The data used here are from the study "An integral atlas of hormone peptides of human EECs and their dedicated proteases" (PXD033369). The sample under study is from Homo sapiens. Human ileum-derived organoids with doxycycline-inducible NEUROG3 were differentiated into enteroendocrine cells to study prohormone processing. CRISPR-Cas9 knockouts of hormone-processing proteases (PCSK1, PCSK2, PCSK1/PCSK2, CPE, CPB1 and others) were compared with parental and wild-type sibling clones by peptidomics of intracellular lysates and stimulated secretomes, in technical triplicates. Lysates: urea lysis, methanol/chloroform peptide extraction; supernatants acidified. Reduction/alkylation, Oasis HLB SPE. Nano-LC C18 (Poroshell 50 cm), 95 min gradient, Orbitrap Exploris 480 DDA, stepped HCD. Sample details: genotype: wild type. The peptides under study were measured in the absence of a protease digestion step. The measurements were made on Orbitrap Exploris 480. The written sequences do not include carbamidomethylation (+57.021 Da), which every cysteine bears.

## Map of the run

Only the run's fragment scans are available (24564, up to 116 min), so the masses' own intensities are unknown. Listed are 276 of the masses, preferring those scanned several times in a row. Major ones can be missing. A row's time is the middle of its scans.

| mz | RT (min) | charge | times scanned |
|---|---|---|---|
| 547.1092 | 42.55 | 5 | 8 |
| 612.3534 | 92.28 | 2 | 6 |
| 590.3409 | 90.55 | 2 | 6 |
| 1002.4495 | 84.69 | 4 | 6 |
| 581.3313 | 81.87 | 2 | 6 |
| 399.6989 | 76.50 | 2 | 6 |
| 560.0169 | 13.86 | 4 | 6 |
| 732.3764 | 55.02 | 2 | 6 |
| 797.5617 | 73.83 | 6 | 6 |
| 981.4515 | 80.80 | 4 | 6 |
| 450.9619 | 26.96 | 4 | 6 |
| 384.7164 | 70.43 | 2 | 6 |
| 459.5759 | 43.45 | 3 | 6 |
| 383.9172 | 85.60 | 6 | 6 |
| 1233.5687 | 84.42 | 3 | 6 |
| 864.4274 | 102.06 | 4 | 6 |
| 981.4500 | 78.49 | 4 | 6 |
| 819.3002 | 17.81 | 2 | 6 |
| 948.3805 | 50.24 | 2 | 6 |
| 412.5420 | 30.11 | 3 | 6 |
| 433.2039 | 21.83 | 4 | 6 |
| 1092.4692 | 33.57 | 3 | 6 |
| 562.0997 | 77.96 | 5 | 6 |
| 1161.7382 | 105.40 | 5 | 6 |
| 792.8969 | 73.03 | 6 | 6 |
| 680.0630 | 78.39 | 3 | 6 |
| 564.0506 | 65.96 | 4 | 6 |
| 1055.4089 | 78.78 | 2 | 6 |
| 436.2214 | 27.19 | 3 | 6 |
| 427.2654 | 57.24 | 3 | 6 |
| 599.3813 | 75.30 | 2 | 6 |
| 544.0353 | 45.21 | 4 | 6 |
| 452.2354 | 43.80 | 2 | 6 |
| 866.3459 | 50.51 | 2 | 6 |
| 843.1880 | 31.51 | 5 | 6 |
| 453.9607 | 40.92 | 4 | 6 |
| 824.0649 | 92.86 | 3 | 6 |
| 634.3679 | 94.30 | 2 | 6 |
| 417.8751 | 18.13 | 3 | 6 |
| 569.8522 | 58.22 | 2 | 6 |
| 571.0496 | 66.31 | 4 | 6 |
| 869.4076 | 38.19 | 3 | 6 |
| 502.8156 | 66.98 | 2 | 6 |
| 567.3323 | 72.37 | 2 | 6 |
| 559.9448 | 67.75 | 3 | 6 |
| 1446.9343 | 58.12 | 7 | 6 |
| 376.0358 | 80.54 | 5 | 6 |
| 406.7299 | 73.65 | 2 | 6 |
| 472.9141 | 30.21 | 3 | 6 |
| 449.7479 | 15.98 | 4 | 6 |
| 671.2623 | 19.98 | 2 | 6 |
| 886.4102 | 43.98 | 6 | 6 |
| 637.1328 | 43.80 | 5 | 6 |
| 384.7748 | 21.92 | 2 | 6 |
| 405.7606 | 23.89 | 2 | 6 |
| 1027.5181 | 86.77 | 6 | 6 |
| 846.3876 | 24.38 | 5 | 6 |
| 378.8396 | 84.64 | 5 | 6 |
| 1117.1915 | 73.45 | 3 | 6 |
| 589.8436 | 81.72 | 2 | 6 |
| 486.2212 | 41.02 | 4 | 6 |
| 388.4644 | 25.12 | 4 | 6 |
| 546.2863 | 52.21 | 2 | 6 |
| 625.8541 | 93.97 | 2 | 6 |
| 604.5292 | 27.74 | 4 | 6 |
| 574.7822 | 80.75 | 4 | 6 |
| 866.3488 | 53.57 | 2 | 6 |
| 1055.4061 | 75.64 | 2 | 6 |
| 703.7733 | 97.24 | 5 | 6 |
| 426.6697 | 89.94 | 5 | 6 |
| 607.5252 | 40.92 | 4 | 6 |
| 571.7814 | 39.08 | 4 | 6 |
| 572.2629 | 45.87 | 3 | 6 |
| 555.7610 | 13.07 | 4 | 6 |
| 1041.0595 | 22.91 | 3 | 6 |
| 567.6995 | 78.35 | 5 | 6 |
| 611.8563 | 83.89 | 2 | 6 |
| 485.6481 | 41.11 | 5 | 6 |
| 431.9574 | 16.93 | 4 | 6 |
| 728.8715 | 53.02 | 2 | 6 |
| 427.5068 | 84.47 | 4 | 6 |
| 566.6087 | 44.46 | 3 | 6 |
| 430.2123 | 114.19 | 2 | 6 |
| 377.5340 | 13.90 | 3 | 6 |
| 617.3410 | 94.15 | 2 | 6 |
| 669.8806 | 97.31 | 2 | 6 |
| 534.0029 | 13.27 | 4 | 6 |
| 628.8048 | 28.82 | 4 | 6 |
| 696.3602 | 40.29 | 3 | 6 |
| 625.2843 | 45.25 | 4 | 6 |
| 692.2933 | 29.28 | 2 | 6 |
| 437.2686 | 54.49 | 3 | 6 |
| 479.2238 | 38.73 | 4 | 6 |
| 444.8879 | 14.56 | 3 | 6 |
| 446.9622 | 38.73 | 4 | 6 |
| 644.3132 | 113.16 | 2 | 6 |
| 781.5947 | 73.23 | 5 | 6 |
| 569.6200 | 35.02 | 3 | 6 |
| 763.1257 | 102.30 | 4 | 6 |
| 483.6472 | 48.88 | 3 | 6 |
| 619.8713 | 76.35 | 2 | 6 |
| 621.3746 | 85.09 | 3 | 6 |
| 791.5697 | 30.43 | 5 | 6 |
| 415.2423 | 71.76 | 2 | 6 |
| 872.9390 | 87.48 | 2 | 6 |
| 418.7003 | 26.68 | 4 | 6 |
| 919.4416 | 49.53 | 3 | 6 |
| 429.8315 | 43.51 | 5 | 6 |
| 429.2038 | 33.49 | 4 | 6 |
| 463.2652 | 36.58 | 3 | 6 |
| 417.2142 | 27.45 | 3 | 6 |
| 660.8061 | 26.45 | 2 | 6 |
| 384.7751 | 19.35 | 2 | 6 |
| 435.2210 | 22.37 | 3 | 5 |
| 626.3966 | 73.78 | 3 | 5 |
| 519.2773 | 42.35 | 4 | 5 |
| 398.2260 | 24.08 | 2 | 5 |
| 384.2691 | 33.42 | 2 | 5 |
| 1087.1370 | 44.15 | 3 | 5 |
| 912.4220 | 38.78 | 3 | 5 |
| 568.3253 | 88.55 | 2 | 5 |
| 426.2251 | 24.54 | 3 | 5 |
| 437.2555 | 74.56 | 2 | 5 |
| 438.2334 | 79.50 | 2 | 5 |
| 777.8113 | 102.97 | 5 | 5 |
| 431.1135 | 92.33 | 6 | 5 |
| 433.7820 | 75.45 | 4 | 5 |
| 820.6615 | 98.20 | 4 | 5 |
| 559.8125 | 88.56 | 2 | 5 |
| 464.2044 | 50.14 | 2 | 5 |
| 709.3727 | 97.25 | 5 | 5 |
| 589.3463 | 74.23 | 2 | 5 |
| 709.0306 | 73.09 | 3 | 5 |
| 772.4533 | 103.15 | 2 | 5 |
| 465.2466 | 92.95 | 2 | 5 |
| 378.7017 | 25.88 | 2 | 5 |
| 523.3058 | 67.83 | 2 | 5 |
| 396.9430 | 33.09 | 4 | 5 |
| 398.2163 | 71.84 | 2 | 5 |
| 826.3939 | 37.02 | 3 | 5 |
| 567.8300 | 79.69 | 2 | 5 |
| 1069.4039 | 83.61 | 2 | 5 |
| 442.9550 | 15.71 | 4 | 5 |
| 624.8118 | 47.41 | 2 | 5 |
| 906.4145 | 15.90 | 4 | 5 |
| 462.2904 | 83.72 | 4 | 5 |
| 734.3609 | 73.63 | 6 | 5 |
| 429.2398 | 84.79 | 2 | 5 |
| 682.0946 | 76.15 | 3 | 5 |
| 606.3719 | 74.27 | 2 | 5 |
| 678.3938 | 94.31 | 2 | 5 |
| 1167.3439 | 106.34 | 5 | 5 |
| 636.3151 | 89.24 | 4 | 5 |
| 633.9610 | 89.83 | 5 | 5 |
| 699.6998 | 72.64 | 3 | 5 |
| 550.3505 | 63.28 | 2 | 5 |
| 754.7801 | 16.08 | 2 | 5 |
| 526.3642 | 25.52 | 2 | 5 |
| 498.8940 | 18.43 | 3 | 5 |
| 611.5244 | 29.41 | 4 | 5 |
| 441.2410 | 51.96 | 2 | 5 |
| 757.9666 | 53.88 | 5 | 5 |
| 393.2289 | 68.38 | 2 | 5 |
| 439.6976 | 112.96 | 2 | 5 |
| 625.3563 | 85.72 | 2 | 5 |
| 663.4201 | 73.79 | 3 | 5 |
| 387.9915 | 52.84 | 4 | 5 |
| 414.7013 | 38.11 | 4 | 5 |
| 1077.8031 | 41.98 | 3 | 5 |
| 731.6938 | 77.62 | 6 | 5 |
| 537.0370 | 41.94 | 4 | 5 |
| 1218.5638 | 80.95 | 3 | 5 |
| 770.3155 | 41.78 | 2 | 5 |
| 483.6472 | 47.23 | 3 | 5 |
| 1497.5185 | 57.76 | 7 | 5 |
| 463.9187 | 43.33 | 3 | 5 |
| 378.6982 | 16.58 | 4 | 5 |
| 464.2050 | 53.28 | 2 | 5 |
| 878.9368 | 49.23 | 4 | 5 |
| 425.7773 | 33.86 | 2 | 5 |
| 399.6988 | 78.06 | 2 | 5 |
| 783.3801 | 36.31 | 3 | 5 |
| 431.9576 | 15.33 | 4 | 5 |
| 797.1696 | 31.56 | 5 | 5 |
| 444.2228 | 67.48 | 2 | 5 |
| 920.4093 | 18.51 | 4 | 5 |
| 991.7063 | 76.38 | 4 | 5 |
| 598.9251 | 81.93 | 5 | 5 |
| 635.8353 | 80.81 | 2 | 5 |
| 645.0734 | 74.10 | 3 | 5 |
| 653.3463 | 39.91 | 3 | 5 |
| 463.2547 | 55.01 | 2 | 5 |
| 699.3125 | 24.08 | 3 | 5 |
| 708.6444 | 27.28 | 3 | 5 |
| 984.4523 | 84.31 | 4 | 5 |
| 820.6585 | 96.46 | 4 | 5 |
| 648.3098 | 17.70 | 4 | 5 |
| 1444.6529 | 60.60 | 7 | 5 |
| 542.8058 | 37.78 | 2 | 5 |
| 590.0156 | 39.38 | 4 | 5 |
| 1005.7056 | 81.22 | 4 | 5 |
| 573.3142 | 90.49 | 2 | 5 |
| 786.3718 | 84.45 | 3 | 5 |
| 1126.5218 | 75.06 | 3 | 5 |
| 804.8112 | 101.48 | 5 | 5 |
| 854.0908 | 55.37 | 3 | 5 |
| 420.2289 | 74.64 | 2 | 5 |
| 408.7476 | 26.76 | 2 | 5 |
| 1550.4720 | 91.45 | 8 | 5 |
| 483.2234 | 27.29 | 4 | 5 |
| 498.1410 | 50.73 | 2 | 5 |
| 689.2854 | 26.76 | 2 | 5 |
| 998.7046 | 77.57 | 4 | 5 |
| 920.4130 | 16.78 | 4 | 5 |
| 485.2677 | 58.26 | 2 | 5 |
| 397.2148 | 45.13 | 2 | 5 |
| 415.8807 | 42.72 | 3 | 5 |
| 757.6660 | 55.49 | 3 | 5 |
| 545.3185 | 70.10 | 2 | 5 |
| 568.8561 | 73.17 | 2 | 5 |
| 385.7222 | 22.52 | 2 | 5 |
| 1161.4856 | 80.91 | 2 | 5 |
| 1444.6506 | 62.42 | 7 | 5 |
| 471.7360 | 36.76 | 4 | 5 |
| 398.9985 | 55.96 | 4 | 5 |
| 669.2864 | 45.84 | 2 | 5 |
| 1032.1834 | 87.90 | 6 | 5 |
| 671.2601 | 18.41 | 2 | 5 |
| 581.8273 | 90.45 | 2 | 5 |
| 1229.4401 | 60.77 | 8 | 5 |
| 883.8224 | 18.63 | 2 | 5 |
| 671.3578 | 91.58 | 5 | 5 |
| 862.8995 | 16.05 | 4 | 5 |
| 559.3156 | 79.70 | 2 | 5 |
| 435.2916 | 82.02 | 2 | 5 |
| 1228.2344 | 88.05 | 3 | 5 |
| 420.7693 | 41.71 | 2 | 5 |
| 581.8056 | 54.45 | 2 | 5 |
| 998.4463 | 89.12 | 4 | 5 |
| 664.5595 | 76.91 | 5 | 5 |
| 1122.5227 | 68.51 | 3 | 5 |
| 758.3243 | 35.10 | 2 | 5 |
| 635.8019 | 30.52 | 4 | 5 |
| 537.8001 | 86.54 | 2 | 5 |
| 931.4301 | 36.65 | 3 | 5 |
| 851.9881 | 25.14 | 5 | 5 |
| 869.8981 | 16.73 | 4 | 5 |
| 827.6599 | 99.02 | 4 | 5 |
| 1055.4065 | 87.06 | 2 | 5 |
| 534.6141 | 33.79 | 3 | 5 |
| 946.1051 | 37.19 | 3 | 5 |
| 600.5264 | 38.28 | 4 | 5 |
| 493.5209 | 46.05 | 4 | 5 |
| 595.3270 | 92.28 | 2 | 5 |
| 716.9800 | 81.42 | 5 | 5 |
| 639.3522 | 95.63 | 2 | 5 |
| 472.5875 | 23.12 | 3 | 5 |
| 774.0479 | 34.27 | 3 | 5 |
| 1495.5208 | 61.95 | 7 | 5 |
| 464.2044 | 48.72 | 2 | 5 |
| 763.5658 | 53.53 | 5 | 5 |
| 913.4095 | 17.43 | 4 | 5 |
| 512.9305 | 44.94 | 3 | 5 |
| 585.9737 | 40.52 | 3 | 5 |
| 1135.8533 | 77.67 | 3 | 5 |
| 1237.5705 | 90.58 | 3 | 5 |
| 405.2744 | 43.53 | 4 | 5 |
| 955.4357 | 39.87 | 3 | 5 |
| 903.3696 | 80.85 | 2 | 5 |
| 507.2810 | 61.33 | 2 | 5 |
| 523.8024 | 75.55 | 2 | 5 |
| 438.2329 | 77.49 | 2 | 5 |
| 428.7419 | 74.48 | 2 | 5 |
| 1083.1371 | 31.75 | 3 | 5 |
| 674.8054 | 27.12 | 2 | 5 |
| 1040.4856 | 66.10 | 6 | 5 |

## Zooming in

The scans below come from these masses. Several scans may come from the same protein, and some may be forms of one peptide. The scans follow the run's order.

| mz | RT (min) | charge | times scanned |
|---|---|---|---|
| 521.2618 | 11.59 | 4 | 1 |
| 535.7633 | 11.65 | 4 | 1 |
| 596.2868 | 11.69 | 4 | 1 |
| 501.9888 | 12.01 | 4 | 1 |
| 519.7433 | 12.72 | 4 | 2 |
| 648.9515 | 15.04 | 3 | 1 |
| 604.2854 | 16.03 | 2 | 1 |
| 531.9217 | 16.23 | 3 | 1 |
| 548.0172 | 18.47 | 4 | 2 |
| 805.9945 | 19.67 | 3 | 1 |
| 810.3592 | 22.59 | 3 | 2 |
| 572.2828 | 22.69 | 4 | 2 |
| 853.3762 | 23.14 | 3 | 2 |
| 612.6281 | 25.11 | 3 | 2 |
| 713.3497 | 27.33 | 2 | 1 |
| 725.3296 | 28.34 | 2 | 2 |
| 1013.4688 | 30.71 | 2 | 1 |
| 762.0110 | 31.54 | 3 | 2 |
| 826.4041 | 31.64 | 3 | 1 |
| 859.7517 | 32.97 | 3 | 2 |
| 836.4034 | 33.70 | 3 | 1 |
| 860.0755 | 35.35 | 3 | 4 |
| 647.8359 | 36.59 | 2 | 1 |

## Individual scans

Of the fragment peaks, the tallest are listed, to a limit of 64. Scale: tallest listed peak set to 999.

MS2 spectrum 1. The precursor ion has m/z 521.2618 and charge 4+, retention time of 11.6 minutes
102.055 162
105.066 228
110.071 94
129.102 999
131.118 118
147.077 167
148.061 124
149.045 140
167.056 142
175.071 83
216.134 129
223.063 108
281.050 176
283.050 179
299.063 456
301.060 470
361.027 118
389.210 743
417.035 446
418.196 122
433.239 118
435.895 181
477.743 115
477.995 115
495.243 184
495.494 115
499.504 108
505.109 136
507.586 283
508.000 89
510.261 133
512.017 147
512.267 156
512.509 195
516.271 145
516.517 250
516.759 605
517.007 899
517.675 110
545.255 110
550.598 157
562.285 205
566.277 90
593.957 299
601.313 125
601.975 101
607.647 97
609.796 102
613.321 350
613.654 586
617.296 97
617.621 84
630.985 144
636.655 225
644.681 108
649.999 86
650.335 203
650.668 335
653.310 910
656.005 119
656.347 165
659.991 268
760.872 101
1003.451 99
Best candidate: SSKDVMEKREDSKEAEKS-(amid)
Confidence: 99%
Fragment ions: b11++ = 653.310, parent-NH3++++ = 517.007, y7++ = 389.210, parent-H2O++++ = 516.759, y15+++ = 593.957, b13+++ = 507.586, b17+++ = 659.991, y1 = 105.066, y16+++ = 636.655, y5 = 562.285, y11+++ = 435.895, a2 = 147.077, imm(E) = 102.055, b14+++ = 550.598, y2-NH3 = 216.134, b4 = 418.196, y4 = 433.239, y16++++ = 477.743, y16++++ isotope = 477.995, y5-NH3 = 545.255, y17++++ = 499.504, b13++ = 760.872, b16+++ = 617.296, b2 = 175.071

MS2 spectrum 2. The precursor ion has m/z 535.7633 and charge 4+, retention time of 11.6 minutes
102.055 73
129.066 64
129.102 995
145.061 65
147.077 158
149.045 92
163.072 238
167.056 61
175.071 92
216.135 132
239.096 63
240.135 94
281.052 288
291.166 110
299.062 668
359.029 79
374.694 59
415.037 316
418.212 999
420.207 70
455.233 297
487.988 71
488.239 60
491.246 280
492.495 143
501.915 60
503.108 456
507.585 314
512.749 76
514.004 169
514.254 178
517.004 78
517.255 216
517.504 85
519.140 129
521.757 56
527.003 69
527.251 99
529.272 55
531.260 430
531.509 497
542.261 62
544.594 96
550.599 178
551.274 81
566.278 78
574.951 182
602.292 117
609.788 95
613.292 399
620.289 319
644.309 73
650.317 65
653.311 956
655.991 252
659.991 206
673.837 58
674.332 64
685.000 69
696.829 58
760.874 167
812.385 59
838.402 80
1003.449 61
Relative to scan 1, this peptide measures about 58.01 Da heavier. Recurring here: scan 1's b2, b11++, b13++, b13+++, b14+++ and b17+++. Moved by the same mass, divided by the ion's charge: that scan's y1 to 163.072 (y2 here), y4 to 491.246 (y5 here), y5 to 620.289 (y6 here), y7++ to 418.212 (y8++ here), y11+++ to 455.233 (y12+++ here).
Best candidate: SSKDVMEKREDSKEAEKSG
Confidence: 99%
Fragment ions: y8++ = 418.212, b11++ = 653.311, parent-NH3++++ = 531.509, parent-H2O++++ = 531.260, y16+++ = 613.292, y6 = 620.289, b13+++ = 507.585, y12+++ = 455.233, y5 = 491.246, y17+++ = 655.991, y2 = 163.072, b17+++ = 659.991, y15+++ = 574.951, y18++++ isotope = 514.254, b14+++ = 550.599, y18++++ = 514.004, b13++ = 760.874, a2 = 147.077, int(SK) = 216.135, y3 = 291.166, y11-NH3++ = 609.788, b2 = 175.071, b11-H2O++ = 644.309, imm(E) = 102.055, y4 = 420.207, y18+++ = 685.000, y2-H2O = 145.061, y14++ = 812.385, y7++ = 374.694, y12-NH3++ = 673.837, b12++ = 696.829, int(KRED) = 529.272

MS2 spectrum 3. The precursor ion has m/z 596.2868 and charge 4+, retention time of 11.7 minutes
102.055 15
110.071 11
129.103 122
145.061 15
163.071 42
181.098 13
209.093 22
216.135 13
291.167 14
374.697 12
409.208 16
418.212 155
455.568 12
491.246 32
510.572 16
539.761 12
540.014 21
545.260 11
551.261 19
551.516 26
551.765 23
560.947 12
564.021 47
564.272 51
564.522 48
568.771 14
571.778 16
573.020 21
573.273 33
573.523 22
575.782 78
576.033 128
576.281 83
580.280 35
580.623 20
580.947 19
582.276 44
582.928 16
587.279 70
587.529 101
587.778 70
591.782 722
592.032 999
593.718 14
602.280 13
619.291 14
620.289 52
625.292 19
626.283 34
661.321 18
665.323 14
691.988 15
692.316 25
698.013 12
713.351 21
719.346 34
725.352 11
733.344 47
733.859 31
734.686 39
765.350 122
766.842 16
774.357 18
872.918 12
Compared with scan 2, the neutral mass is about 242.09 Da heavier. The peaks in common include scan 2's y2, y3, y5, y6, y7++ and y8++. Moved by the same mass, divided by the ion's charge: scan 2's b11++ to 774.357 (b13++ here).
Best candidate: EPSSKDVM(ox)EKREDSKEAEKSG
Confidence: 90%
Fragment ions: parent-NH3++++ = 592.032, parent-H2O++++ = 591.782, y8++ = 418.212, b13-H2O++ = 765.350, y6 = 620.289, y20++++ isotope = 564.272, y20++++ 2nd isotope = 564.522, y20++++ = 564.021, y2 = 163.071, y15+++ = 580.280, y19+++ = 719.346, b6-H2O = 626.283, y5 = 491.246, b2-H2O = 209.093, y19++++ isotope = 540.014, y17+++ = 661.321, b13++ = 774.357, y8-H2O++ = 409.208, a1 = 102.055, y2-H2O = 145.061, y3 = 291.167, y6-H2O = 602.280, int(SK) = 216.135, b15-H2O++ = 872.918, y7++ = 374.697, y19++++ = 539.761, b7-H2O = 725.352

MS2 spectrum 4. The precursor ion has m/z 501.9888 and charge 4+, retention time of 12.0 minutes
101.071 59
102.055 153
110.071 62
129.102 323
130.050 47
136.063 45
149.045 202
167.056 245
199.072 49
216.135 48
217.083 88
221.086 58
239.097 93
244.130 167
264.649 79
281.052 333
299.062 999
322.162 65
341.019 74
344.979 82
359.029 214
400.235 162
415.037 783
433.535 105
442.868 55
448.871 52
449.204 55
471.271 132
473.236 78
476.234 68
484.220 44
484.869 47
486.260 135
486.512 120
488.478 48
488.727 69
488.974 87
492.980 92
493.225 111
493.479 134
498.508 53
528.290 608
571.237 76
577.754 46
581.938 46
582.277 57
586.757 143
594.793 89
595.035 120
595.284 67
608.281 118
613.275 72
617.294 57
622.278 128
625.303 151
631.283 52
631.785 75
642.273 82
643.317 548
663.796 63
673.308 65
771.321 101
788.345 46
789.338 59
Best candidate: EDSKEAEKSGEATDGARPQ
Confidence: 90%
Fragment ions: y5 = 528.290, y6 = 643.317, y2 = 244.130, y3 = 400.235, a1 = 102.055, y6-H2O = 625.303, b11-H2O++ = 586.757, y4 = 471.271, b12-H2O++ = 622.278, b7-H2O = 771.321, a2 = 217.083, b6-H2O = 642.273, y5++ = 264.649, b5-H2O = 571.237, b12++ isotope = 631.785, y6++ = 322.162, imm(Q) = 101.071, b12++ = 631.283, y1-NH3 = 130.050

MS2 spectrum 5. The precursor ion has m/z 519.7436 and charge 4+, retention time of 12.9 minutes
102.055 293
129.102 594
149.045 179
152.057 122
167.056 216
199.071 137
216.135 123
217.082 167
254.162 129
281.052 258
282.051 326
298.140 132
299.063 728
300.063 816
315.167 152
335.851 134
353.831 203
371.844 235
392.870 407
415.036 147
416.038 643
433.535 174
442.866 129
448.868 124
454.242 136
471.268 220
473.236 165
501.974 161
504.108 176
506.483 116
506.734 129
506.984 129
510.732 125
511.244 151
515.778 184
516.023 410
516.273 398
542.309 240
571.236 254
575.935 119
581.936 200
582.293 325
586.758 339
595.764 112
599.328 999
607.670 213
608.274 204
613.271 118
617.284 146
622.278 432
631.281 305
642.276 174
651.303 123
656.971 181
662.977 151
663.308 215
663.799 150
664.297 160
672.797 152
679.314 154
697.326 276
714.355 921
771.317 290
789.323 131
Best candidate: EDSKEAEKSGEATDGARPQA
Confidence: 98%
Fragment ions: y6 = 599.328, y7 = 714.355, b12-H2O++ = 622.278, b11-H2O++ = 586.758, y17+++ = 582.293, b12++ = 631.281, a1 = 102.055, b7-H2O = 771.317, y7-NH3 = 697.326, b5-H2O = 571.236, y5 = 542.309, y4 = 471.268, b19+++ isotope = 663.308, b6-H2O = 642.276, a2 = 217.082, y3 = 315.167, b13-H2O++ = 672.797, b19+++ = 662.977, y4-NH3 = 454.242, y3-NH3 = 298.140, b7 = 789.323, b11++ = 595.764

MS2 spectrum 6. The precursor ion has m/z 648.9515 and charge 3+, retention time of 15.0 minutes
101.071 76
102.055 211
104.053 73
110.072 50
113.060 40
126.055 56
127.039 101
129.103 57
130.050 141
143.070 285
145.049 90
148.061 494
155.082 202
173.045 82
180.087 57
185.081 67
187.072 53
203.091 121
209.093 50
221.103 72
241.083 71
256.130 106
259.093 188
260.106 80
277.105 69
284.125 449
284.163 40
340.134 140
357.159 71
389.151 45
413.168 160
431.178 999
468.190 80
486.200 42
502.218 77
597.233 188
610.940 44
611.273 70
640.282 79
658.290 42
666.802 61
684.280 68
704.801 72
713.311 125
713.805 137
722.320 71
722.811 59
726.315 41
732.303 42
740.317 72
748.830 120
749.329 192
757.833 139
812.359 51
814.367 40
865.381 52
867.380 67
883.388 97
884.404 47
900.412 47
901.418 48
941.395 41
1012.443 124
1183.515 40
Best candidate: EPMQESKAEGNNQAPGEE
Confidence: 90%
Fragment ions: y4 = 431.178, y1 = 148.061, int(PGE) = 284.125, a1 = 102.055, int(PG) = 155.082, b14-NH3++ = 749.329, y2-H2O = 259.093, b5-H2O = 597.233, y4-H2O = 413.168, y1-H2O = 130.050, b3-H2O = 340.134, b14++ = 757.833, b13-NH3++ = 713.805, b13-H2O++ = 713.311, b9-H2O = 1012.443, b14-H2O++ = 748.830, b8-H2O = 883.388, int(MQ) = 260.106, b4-H2O = 468.190, y5 = 502.218, imm(Q) = 101.071, imm(M) = 104.053, b13++ = 722.320, int(PMQ) = 357.159, y2 = 277.105, b6-H2O = 684.280, int(EG) = 187.072, b7-H2O = 812.359, b2-H2O = 209.093, b8 = 901.418, b8-NH3 = 884.404, int(MQE) = 389.151, b12++ = 658.290, b4 = 486.200, y7-H2O = 726.315, b11-H2O = 1183.515

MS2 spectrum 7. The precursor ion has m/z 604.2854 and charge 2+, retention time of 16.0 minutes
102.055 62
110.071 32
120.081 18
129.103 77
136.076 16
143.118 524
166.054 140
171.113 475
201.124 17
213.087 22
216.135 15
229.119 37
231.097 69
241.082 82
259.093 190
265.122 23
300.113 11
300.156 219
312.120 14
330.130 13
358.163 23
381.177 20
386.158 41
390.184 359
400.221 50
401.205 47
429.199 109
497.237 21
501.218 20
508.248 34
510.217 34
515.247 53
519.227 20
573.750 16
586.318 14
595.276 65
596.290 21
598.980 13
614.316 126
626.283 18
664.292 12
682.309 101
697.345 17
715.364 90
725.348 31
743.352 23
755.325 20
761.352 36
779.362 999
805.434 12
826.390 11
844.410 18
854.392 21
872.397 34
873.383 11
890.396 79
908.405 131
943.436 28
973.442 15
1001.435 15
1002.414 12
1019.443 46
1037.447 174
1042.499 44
Best candidate: AVEEPSSKDVM(ox)
Confidence: 99%
Fragment ions: y7 = 779.362, a2 = 143.118, b2 = 171.113, y7++ = 390.184, b3 = 300.156, int(EE) = 259.093, y9 = 1037.447, y1 = 166.054, y8 = 908.405, int(PSSKDV) = 614.316, b4 = 429.199, y6 = 682.309, y7-CH4SO = 715.364, int(EE-H2O) = 241.082, y8-H2O = 890.396, int(EE-CO) = 231.097, y5 = 595.276, imm(E) = 102.055, int(PSSKD) = 515.247, int(PSSK) = 400.221, a4 = 401.205, y9-H2O = 1019.443, b10 = 1042.499, int(VE) = 229.119, y7-H2O = 761.352, y9-H2O++ = 510.217, y4 = 508.248, b9 = 943.436, int(VEE) = 358.163, y2 = 265.122, y9++ = 519.227, y7-H2O++ = 381.177, y8-CH4SO = 844.410, y2-CH4SO = 201.124, int(SK) = 216.135, y6-H2O = 664.292

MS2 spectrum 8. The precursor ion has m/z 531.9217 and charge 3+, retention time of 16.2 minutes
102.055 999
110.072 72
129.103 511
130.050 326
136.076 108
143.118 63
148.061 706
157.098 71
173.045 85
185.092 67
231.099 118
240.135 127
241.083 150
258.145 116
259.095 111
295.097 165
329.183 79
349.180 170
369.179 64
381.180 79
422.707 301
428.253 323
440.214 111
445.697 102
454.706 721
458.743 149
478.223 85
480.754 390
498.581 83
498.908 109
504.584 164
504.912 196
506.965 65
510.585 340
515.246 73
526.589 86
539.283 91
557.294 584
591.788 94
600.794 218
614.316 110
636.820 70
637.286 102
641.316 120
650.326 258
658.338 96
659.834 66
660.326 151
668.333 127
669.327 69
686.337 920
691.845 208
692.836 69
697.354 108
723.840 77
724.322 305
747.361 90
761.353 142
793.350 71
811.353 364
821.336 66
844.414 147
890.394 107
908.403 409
Best candidate: KEAVEEPSSKDVM(ox)E
Confidence: 99%
Fragment ions: imm(E) = 102.055, b6 = 686.337, y8++ = 454.706, y1 = 148.061, b5 = 557.294, y8 = 908.403, y7 = 811.353, parent-CH4SO+++ = 510.585, y1-H2O = 130.050, b4 = 428.253, y6 = 724.322, y8-CH4SO++ = 422.707, b12++ = 650.326, b11++ = 600.794, y2 = 295.097, int(EE-H2O) = 241.083, b6-H2O = 668.333, b2-H2O = 240.135, b12-H2O++ = 641.316, y2-CH4SO = 231.099, b2 = 258.145, int(EE) = 259.095, int(PSSKDV) = 614.316, y8-H2O = 890.394, y8-H2O++ = 445.697, y5 = 637.286, a6 = 658.338, b11-H2O++ = 591.788, b5-H2O = 539.283, b3 = 329.183, b13++ = 723.840, int(PSSKD) = 515.246, int(PS-CO) = 157.098, int(PS) = 185.092

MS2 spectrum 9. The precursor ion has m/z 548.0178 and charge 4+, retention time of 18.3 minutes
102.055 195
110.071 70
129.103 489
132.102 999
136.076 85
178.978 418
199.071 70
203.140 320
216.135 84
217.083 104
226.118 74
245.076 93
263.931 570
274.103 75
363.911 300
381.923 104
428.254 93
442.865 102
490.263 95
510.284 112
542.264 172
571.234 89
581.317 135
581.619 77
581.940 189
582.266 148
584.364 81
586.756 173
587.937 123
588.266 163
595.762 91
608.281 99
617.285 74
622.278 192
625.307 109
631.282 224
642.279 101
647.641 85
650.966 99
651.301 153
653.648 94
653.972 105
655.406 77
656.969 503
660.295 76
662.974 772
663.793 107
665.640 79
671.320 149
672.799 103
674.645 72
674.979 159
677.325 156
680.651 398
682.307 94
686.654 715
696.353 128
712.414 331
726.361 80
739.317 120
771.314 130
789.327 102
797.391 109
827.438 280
Against scan 5, this peptide measures about 113.10 Da heavier. The peaks in common include scan 5's b7, b11++, b12++ and b19+++. Moved by the same mass: that scan's y3 to 428.254 (y4 here), y6 to 712.414 (y7 here), y7 to 827.438 (y8 here).
Best candidate: EDSKEAEKSGEATDGARPQAL
Confidence: 99%
Fragment ions: y1 = 132.102, b19+++ = 662.974, b20+++ = 686.654, y7 = 712.414, y2 = 203.140, y8 = 827.438, b12++ = 631.282, a1 = 102.055, b12-H2O++ = 622.278, b11-H2O++ = 586.756, b7-H2O = 771.314, b17+++ = 587.937, b14++ = 739.317, a2 = 217.083, b13-H2O++ = 672.799, b7 = 789.327, b6-H2O = 642.279, y4 = 428.254, b2 = 245.076, b11++ = 595.762, b5-H2O = 571.234, int(SK) = 216.135, b6 = 660.295, int(SGE) = 274.103, int(PQ) = 226.118

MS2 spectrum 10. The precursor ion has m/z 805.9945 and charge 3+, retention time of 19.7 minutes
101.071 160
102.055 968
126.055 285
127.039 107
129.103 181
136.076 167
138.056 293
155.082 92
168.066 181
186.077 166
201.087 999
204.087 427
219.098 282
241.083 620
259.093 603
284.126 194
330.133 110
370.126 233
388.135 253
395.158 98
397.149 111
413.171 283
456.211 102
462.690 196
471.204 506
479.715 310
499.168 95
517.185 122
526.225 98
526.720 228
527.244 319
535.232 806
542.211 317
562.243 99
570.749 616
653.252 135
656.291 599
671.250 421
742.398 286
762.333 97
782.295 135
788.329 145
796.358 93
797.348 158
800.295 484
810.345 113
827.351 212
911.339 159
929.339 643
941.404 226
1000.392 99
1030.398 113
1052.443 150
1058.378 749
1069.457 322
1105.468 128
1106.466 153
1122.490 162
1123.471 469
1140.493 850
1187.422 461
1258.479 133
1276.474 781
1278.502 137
Best candidate: (pyro)-QESKAEGNNQAPGEEEEEEEEA
Confidence: 90%
Fragment ions: y2-H2O = 201.087, imm(E) = 102.055, b11 = 1140.493, b10++ = 535.232, y11 = 1276.474, b2 = 241.083, b11++ = 570.749, int(EE) = 259.093, b6 = 656.291, b9++ = 471.204, b11-NH3 = 1123.471, int(PGEEEE) = 671.250, b10 = 1069.457, b5 = 527.244, int(PGEEE) = 542.211, int(PGEE) = 413.171, y2 = 219.098, int(EEE) = 388.135, int(EEE-H2O) = 370.126, b10-NH3++ = 526.720, b9 = 941.404, b8 = 827.351, b9-NH3++ = 462.690, int(PGE) = 284.126, b11-H2O = 1122.490, imm(Q) = 101.071, b10-NH3 = 1052.443, y3-H2O = 330.133, b4 = 456.211, b11-NH3++ = 562.243, b10-H2O++ = 526.225, int(PG) = 155.082

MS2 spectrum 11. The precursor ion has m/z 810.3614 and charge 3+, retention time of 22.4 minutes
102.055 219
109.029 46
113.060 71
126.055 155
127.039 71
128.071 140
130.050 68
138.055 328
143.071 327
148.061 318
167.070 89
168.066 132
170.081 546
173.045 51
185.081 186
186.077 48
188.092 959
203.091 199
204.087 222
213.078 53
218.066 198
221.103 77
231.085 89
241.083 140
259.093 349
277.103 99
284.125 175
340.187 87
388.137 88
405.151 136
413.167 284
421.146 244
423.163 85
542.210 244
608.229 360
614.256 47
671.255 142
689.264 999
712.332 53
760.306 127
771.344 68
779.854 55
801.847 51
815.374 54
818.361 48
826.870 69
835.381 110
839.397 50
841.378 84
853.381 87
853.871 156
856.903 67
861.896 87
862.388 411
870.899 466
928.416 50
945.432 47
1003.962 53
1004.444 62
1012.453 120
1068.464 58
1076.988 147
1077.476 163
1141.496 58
Best candidate: LPEPM(ox)QESKAEGNNQAPGEEEE
Confidence: 90%
Fragment ions: y6 = 689.264, b16++ = 870.899, b16-NH3++ = 862.388, y2-H2O = 259.093, y1 = 148.061, int(PGEE) = 413.167, int(PGEEE) = 542.210, imm(E) = 102.055, int(PGE) = 284.125, b20++ = 1076.988, y6-H2O = 671.255, y7 = 760.306, b19++ = 1012.453, b15++ = 835.381, y2 = 277.103, y3-H2O = 388.137, b3 = 340.187, b16-H2O++ = 861.896, b7 = 841.378, b15-NH3++ = 826.870, y1-H2O = 130.050, b14++ = 771.344, b21++ = 1141.496, b20-NH3++ = 1068.464, b6 = 712.332, b19-NH3++ = 1003.962, b8 = 928.416

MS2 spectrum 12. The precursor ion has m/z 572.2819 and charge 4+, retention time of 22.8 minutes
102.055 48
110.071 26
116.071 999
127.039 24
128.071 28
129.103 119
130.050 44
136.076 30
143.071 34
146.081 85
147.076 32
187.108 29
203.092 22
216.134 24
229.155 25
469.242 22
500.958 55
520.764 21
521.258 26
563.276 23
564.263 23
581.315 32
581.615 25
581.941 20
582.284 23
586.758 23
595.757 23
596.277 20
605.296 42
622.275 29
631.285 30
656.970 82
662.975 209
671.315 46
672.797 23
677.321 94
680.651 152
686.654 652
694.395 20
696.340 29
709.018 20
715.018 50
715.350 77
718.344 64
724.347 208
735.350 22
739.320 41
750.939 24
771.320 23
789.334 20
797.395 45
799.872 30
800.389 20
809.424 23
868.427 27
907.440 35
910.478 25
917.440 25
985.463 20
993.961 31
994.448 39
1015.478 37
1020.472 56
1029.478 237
Compared with scan 9, this peptide measures about 97.06 Da heavier. Shared peaks include that scan's b7, b11++, b12++, b14++, b19+++ and b20+++. Shifted by that mass: that scan's y1 to 229.155 (y2 here).
Best candidate: EDSKEAEKSGEATDGARPQALP
Confidence: 90%
Fragment ions: y1 = 116.071, b20+++ = 686.654, b20++ = 1029.478, b19+++ = 662.975, b21+++ = 724.347, b20-H2O++ = 1020.472, a1 = 102.055, b14++ = 739.320, b19++ = 993.961, b12++ = 631.285, b12-H2O++ = 622.275, y2 = 229.155, int(SK) = 216.134, b13-H2O++ = 672.797, b11++ = 595.757, b7-H2O = 771.320, b11-H2O++ = 586.758, b7 = 789.334

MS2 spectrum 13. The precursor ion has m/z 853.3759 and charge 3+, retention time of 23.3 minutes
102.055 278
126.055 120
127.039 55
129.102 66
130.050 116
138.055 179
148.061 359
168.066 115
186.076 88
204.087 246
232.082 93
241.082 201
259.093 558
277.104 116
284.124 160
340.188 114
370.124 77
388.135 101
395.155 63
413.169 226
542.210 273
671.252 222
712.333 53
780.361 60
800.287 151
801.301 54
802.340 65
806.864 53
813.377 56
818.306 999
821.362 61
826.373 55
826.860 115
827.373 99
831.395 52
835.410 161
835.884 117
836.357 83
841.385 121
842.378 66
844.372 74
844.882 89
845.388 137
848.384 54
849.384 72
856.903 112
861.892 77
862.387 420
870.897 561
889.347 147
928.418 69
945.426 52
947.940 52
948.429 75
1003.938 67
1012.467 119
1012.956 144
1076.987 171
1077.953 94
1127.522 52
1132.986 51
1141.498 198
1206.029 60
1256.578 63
Relative to scan 11, this peptide measures about 129.04 Da heavier. The peaks in common include scan 11's b7, b8, b16++, b19++, b20++, b21++, y1 and y2. Shifted by that mass: that scan's y6 to 818.306 (y7 here), y7 to 889.347 (y8 here).
Best candidate: LPEPM(ox)QESKAEGNNQAPGEEEEE
Confidence: 99%
Fragment ions: y7 = 818.306, b16++ = 870.897, y2-H2O = 259.093, b16-NH3++ = 862.387, y1 = 148.061, imm(E) = 102.055, int(PGEEE) = 542.210, int(PGEE) = 413.169, int(PGEEEE) = 671.252, b21++ = 1141.498, b20++ = 1076.987, int(PGE) = 284.124, y7-H2O = 800.287, y8 = 889.347, b7 = 841.385, b19++ = 1012.467, y1-H2O = 130.050, y2 = 277.104, b15-NH3++ = 826.860, b3 = 340.188, y3-H2O = 388.135, b16-H2O++ = 861.892, b8 = 928.418, b19-NH3++ = 1003.938, b11 = 1256.578, b22++ = 1206.029, b15-H2O++ = 826.373, b6 = 712.333, b10 = 1127.522, b18++ = 947.940, b21-NH3++ = 1132.986

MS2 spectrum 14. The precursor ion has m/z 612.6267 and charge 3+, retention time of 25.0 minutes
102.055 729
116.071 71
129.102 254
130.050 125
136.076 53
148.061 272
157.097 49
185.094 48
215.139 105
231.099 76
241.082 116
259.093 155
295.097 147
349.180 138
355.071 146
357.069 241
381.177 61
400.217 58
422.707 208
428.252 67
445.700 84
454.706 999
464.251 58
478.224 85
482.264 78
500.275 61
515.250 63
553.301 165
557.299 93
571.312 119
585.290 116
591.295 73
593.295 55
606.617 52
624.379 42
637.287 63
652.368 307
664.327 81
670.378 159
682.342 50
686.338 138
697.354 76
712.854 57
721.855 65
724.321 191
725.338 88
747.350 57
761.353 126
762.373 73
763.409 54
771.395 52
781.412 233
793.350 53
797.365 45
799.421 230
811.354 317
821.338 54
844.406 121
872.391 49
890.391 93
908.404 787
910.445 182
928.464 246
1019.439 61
Relative to scan 8, the neutral mass is about 242.12 Da heavier. The peaks in common include that scan's y1, y2, y5, y6, y7, y8 and y8++. Shifted by that mass, divided by the ion's charge: that scan's b3 to 571.312 (b5 here), b4 to 670.378 (b6 here), b5 to 799.421 (b7 here), b6 to 928.464 (b8 here), b11++ to 721.855 (b13++ here).
Best candidate: ELKEAVEEPSSKDVM(ox)E
Confidence: 99%
Fragment ions: y8++ = 454.706, y8 = 908.404, a1 = 102.055, y7 = 811.354, b6-H2O = 652.368, y1 = 148.061, b8 = 928.464, b7-H2O = 781.412, b7 = 799.421, y8-CH4SO++ = 422.707, y6 = 724.321, b8-H2O = 910.445, b5-H2O = 553.301, b6 = 670.378, int(EE) = 259.093, y2 = 295.097, y1-H2O = 130.050, y8-CH4SO = 844.406, b5 = 571.312, int(EE-H2O) = 241.082, a2 = 215.139, y8-H2O = 890.391, y8-H2O++ = 445.700, b4-H2O = 482.264, y2-CH4SO = 231.099, b11-H2O++ = 591.295, int(KEAV) = 428.252, b13++ = 721.855, y5 = 637.287, int(PSSKD) = 515.250, b4 = 500.275, y9-H2O = 1019.439, b7++ = 400.217, y7-CH4SO = 747.350, b13-H2O++ = 712.854, b14++ = 771.395, parent-H2O+++ = 606.617, int(PS-CO) = 157.097, int(PS) = 185.094, y14++ = 797.365

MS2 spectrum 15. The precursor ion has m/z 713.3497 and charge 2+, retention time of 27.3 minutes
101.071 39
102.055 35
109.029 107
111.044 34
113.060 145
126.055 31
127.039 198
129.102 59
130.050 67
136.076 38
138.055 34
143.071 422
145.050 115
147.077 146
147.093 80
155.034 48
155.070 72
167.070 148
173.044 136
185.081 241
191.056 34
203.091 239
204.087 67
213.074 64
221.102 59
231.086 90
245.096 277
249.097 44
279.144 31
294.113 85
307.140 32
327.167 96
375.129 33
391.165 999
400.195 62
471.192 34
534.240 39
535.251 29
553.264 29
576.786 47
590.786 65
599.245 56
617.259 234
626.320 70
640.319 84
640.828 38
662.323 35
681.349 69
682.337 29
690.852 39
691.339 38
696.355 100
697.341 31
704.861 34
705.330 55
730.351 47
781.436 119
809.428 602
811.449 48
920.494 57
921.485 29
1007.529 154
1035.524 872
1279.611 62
Best candidate: DGARPQALPEPM(ox)Q
Confidence: 99%
Fragment ions: y3 = 391.165, b10 = 1035.524, b8 = 809.428, int(PM(ox)) = 245.096, y5 = 617.259, a10 = 1007.529, y1 = 147.077, a8 = 781.436, y3-CH4SO = 327.167, y2 = 294.113, b12++ = 640.319, parent-CH4SO++ = 681.349, y1-NH3 = 130.050, b12 = 1279.611, b4 = 400.195, y5-H2O = 599.245, y6 = 730.351, imm(Q) = 101.071, imm(E) = 102.055, int(PEPM(ox)) = 471.192, y5-CH4SO = 553.264

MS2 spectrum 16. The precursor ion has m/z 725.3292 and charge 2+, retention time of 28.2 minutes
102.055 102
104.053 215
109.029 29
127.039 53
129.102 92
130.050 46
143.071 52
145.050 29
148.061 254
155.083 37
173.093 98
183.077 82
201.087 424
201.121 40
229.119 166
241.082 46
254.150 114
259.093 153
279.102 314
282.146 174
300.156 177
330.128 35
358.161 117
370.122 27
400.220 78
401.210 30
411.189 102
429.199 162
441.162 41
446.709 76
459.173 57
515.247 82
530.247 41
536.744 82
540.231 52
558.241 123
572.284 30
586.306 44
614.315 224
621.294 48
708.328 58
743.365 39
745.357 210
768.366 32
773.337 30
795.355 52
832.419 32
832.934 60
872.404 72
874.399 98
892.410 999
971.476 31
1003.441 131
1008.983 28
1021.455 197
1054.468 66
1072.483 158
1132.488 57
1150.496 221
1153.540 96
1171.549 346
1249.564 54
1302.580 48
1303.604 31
Best candidate: EAVEEPSSKDVME
Confidence: 99%
Fragment ions: y8 = 892.410, b2 = 201.087, b11 = 1171.549, y2 = 279.102, y1 = 148.061, int(PSSKDV) = 614.315, y10 = 1150.496, imm(M) = 104.053, y9 = 1021.455, b3 = 300.156, b3-H2O = 282.146, int(VE) = 229.119, b4 = 429.199, b10 = 1072.483, int(EE) = 259.093, y9-H2O = 1003.441, b5 = 558.241, int(VEE) = 358.161, a1 = 102.055, b4-H2O = 411.189, a2 = 173.093, y8-H2O = 874.399, b11-H2O = 1153.540, b2-H2O = 183.077, b10++ = 536.744, int(PSSKD) = 515.247, int(PSSK) = 400.220, y8++ = 446.709, b10-H2O = 1054.468, y6 = 708.328, y10-H2O = 1132.488, y11 = 1249.564, b5-H2O = 540.231, y7 = 795.355, y5 = 621.294, b12 = 1302.580, int(EE-H2O) = 241.082, y1-H2O = 130.050, a5 = 530.247

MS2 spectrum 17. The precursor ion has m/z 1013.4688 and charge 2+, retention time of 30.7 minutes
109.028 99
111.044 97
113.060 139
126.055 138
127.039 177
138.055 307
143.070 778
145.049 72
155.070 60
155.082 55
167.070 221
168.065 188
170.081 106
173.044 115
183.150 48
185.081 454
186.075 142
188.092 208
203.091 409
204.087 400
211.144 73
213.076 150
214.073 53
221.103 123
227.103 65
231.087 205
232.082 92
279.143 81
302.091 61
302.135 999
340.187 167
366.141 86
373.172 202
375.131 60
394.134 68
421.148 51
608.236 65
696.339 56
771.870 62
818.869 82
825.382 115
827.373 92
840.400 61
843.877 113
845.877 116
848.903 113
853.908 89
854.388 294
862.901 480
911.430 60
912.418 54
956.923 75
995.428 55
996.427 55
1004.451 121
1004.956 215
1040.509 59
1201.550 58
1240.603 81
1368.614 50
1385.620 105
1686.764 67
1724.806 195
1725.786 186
Best candidate: LPEPMQESKAEGNNQAPGE
Confidence: 99%
Fragment ions: y3 = 302.135, b16++ = 862.901, b16-NH3++ = 854.388, parent-NH3++ = 1004.956, y4 = 373.172, b16 = 1724.806, b3 = 340.187, parent-H2O++ = 1004.451, b7 = 825.382, y16++ = 843.877, b15++ = 827.373, b16-H2O++ = 853.908, b15-NH3++ = 818.869, b11 = 1240.603, y18++ = 956.923, b2 = 211.144, y16 = 1686.764, b17++ = 911.430, b9 = 1040.509, y12 = 1201.550, b6 = 696.339, b8 = 912.418, a2 = 183.150

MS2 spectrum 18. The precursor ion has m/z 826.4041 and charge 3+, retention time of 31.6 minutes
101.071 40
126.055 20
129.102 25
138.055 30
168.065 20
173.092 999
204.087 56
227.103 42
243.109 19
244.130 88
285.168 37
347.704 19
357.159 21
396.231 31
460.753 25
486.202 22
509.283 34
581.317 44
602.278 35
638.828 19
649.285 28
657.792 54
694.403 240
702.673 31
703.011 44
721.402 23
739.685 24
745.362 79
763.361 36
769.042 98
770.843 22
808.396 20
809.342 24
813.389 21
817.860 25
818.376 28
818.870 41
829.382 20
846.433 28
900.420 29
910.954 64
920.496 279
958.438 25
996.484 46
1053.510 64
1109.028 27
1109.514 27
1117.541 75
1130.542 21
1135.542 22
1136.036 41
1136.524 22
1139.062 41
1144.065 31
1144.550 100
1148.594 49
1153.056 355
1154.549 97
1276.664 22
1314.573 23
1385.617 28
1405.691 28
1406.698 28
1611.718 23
Best candidate: GARPQALPEPMQESKAEGNNQAPG
Confidence: 99%
Fragment ions: y2 = 173.092, b22++ = 1153.056, b9 = 920.496, b7 = 694.403, b22-NH3++ = 1144.550, y3 = 244.130, b21++ = 1117.541, b17++ = 910.954, b20++ = 1053.510, b11 = 1148.594, b19++ = 996.484, b6 = 581.317, int(PE) = 227.103, a2 = 101.071, b3 = 285.168, b10++ = 509.283, b8++ = 396.231, b16++ = 846.433, b13 isotope = 1406.698, b13 = 1405.691, b21-NH3++ = 1109.028, b9++ = 460.753, int(EPMQ) = 486.202, y15-NH3++ = 770.843, int(PMQ) = 357.159, b12++ = 638.828, int(NQ) = 243.109, b7++ = 347.704

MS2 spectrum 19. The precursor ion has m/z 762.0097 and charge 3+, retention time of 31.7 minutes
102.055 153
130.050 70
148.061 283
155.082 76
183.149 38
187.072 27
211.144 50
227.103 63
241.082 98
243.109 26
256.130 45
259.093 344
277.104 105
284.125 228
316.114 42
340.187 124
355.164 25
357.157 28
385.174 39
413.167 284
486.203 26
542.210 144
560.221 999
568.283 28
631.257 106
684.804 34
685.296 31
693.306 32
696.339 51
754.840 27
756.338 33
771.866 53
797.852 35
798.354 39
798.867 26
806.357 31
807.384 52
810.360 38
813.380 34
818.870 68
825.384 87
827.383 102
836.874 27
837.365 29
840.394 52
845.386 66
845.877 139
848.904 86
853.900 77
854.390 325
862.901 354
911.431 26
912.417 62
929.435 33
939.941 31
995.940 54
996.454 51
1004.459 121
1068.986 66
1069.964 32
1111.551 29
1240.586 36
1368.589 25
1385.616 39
Compared with scan 17, the neutral mass is about 258.08 Da heavier. Recurring here: scan 17's b3, b6, b7, b8, b11, b15++, b16++ and b17++. Moved by the same mass: scan 17's y3 to 560.221 (y5 here), y4 to 631.257 (y6 here).
Best candidate: LPEPMQESKAEGNNQAPGEEE
Confidence: 98%
Fragment ions: y5 = 560.221, b16++ = 862.901, y2-H2O = 259.093, b16-NH3++ = 854.390, int(PGEE) = 413.167, y1 = 148.061, int(PGE) = 284.125, imm(E) = 102.055, y5-H2O = 542.210, b3 = 340.187, b19++ = 1004.459, y6 = 631.257, y2 = 277.104, b15++ = 827.383, b7 = 825.384, b16-H2O++ = 853.900, int(PG) = 155.082, y1-H2O = 130.050, b15-NH3++ = 818.870, b20++ = 1068.986, int(PE) = 227.103, b8 = 912.417, b19-NH3++ = 995.940, b6 = 696.339, b2 = 211.144, int(GEE) = 316.114, a2 = 183.149, b11 = 1240.586, parent-NH3+++ = 756.338, b18++ = 939.941, b10 = 1111.551, int(PMQ) = 357.157, b5 = 568.283, b14-NH3++ = 754.840, int(EG) = 187.072, int(EPMQ) = 486.203, b17++ = 911.431, int(NQ) = 243.109, int(APGE) = 355.164

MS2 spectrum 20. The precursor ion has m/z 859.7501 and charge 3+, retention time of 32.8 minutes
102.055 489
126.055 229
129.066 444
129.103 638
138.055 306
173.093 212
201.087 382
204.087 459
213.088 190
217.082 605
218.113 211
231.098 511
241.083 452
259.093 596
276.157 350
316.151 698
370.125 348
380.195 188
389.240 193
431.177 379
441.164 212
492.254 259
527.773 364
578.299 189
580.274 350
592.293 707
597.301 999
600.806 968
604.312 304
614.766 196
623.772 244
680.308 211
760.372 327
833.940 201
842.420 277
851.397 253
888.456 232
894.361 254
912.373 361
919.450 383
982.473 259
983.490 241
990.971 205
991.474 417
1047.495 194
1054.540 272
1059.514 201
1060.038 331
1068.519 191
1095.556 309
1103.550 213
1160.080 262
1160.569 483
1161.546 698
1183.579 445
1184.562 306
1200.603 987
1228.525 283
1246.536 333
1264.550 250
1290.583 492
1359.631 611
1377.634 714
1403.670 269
Best candidate: EEEATNTHPPASLPSQKYPGPQAE-(amid)
Confidence: 90%
Fragment ions: y6 = 597.301, y11 = 1200.603, y11++ = 600.806, b13 = 1377.634, y11-NH3++ = 592.293, b13-H2O = 1359.631, b2 = 259.093, a2 = 231.098, a1 = 102.055, b2-H2O = 241.083, y11-NH3 = 1183.579, y1-H2O = 129.066, b18++ isotope = 991.474, int(EA) = 201.087, int(EEAT) = 431.177, b8 = 912.373, y6-NH3 = 580.274, b3-H2O = 370.125, b12-H2O = 1246.536, y20++ = 1060.038, y7 = 760.372, y21++ = 1095.556, int(PSQKY) = 604.312, y22++ = 1160.080, b8-H2O = 894.361, b12 = 1264.550, b12-H2O++ = 623.772, y8 = 888.456, y10 = 1103.550, b4-H2O = 441.164, int(AT) = 173.093, y2 = 218.113, b13-H2O++ = 680.308, b18++ = 990.971, int(PGPQ) = 380.195

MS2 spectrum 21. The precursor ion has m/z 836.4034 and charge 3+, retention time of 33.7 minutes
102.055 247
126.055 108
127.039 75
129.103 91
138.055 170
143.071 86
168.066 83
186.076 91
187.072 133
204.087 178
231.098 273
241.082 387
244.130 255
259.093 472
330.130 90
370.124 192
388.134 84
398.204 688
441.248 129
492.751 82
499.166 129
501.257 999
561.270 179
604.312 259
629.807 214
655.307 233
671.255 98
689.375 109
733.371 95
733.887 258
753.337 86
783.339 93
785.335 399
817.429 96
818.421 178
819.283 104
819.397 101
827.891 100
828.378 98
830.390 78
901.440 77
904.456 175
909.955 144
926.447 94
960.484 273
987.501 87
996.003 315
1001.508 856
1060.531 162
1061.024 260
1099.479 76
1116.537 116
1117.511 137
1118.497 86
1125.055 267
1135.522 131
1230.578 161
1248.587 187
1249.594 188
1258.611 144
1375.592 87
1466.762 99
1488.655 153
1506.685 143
Best candidate: EEEEATNTHPPASLPSQKYPGPQ
Confidence: 99%
Fragment ions: y9++ = 501.257, y9 = 1001.508, y4 = 398.204, b2 = 259.093, b2-H2O = 241.082, y19++ = 996.003, y18++ = 960.484, a2 = 231.098, y21++ = 1125.055, y20++ isotope = 1061.024, int(PSQKY) = 604.312, y14++ = 733.887, y2 = 244.130, a1 = 102.055, b3-H2O = 370.124, y5 = 561.270, y8 = 904.456, y20++ = 1060.531, b14-H2O = 1488.655, y17++ = 909.955, b14 = 1506.685, int(PSQK) = 441.248, b4-H2O = 499.166, y21-NH3++ = 1116.537, y6 = 689.375, y14 = 1466.762, b6-H2O = 671.255, y7 = 817.429, int(EEA) = 330.130, b13-H2O = 1375.592, y19-NH3++ = 987.501, b3 = 388.134, y9-NH3++ = 492.751, parent-H2O+++ = 830.390, y17-NH3++ = 901.440

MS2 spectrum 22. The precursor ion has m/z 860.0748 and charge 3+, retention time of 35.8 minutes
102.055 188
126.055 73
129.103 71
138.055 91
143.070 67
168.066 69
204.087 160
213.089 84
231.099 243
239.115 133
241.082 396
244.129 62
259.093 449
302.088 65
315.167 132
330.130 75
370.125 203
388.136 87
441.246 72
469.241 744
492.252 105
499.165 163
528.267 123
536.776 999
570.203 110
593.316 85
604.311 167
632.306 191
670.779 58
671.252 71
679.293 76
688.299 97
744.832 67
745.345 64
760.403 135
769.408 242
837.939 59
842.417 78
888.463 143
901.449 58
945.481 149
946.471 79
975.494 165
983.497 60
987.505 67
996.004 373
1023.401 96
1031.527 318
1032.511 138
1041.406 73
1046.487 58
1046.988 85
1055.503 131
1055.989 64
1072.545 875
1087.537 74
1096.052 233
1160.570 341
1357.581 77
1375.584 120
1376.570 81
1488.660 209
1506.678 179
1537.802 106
Compared with scan 21, this peptide measures about 71.01 Da heavier. Shared peaks include that scan's b2, b3 and b14. Shifted by that mass, divided by the ion's charge: that scan's y6 to 760.403 (y7 here), y7 to 888.463 (y8 here), y9 to 1072.545 (y10 here), y9++ to 536.776 (y10++ here), y14 to 1537.802 (y15 here).
Best candidate: EEEEATNTHPPASLPSQKYPGPQA
Confidence: 99%
Fragment ions: y10++ = 536.776, y10 = 1072.545, y5 = 469.241, b2 = 259.093, b2-H2O = 241.082, y19++ = 996.004, y22++ = 1160.570, y20++ = 1031.527, a2 = 231.099, y15++ = 769.408, y21++ = 1096.052, b14-H2O = 1488.660, b3-H2O = 370.125, y6 = 632.306, a1 = 102.055, b14 = 1506.678, int(PSQKY) = 604.311, y9 = 975.494, b4-H2O = 499.165, y18++ = 945.481, y8 = 888.463, y7 = 760.403, int(TH) = 239.115, y3 = 315.167, b19++ = 1055.503, y10-NH3++ = 528.267, b13-H2O = 1375.584, b5-H2O = 570.203, y15 = 1537.802, b13-H2O++ = 688.299, b9-H2O = 1023.401, b3 = 388.136, b19-NH3++ = 1046.988, y11++ = 593.316, b13-NH3 = 1376.570, int(EEA) = 330.130, y21-NH3++ = 1087.537, b9 = 1041.406, int(PSQK) = 441.246, b6-H2O = 671.252, b14-H2O++ = 744.832, y16++ = 837.939, b19-H2O++ = 1046.487

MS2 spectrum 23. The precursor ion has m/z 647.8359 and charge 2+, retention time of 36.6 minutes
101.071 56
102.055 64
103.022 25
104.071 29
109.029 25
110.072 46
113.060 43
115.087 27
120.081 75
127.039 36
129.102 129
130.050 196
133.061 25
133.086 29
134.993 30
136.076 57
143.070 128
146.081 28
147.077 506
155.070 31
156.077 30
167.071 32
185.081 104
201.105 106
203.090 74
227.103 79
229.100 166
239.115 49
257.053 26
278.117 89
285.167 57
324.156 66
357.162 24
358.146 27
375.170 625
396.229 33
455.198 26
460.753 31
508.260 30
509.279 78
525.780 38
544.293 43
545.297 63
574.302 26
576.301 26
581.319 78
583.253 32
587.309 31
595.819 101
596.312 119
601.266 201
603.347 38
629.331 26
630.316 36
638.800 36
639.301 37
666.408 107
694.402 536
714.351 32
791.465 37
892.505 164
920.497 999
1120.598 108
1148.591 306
Compared with scan 18, this peptide measures about 1182.53 Da lighter. The peaks in common include that scan's b3, b6, b7, b8++, b9, b9++, b10++ and b11.
Best candidate: GARPQALPEPMQ
Confidence: 99%
Fragment ions: b9 = 920.497, y3 = 375.170, b7 = 694.402, y1 = 147.077, b11 = 1148.591, y5 = 601.266, y1-NH3 = 130.050, int(PM) = 229.100, a9 = 892.505, a11 = 1120.598, a7 = 666.408, int(PM-CO) = 201.105, y2 = 278.117, int(PE) = 227.103, b6 = 581.319, b10++ = 509.279, int(PEP) = 324.156, imm(E) = 102.055, b3 = 285.167, a2 = 101.071, b8++ = 396.229, y6 = 714.351, y5-H2O = 583.253, b9++ = 460.753, y3-NH3 = 358.146, int(PEPM) = 455.198, y3-H2O = 357.162

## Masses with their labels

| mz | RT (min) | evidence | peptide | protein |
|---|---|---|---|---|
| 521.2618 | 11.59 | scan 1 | SSKDVMEKREDSKEAEKS-(amid) | CHGA |
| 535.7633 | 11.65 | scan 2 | SSKDVMEKREDSKEAEKSG | CHGA |
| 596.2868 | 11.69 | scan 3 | EPSSKDVM(ox)EKREDSKEAEKSG | CHGA |
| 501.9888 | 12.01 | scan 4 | EDSKEAEKSGEATDGARPQ | CHGA |
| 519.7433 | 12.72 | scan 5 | EDSKEAEKSGEATDGARPQA | CHGA |
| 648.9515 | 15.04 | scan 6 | EPMQESKAEGNNQAPGEE | CHGA |
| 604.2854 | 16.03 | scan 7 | AVEEPSSKDVM(ox) | CHGA |
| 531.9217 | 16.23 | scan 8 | KEAVEEPSSKDVM(ox)E | CHGA |
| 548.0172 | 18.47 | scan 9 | EDSKEAEKSGEATDGARPQAL | CHGA |
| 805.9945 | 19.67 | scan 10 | (pyro)-QESKAEGNNQAPGEEEEEEEEA | CHGA |
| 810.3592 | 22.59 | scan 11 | LPEPM(ox)QESKAEGNNQAPGEEEE | CHGA |
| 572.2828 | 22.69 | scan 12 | EDSKEAEKSGEATDGARPQALP | CHGA |
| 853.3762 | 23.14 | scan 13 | LPEPM(ox)QESKAEGNNQAPGEEEEE | CHGA |
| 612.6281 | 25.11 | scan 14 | ELKEAVEEPSSKDVM(ox)E | CHGA |
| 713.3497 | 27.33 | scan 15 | DGARPQALPEPM(ox)Q | CHGA |
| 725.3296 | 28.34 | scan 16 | EAVEEPSSKDVME | CHGA |
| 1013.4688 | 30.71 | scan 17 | LPEPMQESKAEGNNQAPGE | CHGA |
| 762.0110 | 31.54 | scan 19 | LPEPMQESKAEGNNQAPGEEE | CHGA |
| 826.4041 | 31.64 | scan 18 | GARPQALPEPMQESKAEGNNQAPG | CHGA |
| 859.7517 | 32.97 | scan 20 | EEEATNTHPPASLPSQKYPGPQAE-(amid) | CHGA |
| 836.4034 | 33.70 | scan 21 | EEEEATNTHPPASLPSQKYPGPQ | CHGA |
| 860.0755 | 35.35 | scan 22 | EEEEATNTHPPASLPSQKYPGPQA | CHGA |
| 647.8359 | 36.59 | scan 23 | GARPQALPEPMQ | CHGA |

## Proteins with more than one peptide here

- Scans 1, 2, 3, 4, 5, 6, 7, 8, 9, 10, 11, 12, 13, 14, 15, 16, 17, 18, 19, 20, 21, 22 and 23: 23 peptides of Chromogranin-A (CHGA, P10645). These scans cover residues 116-200 of its 457 residues.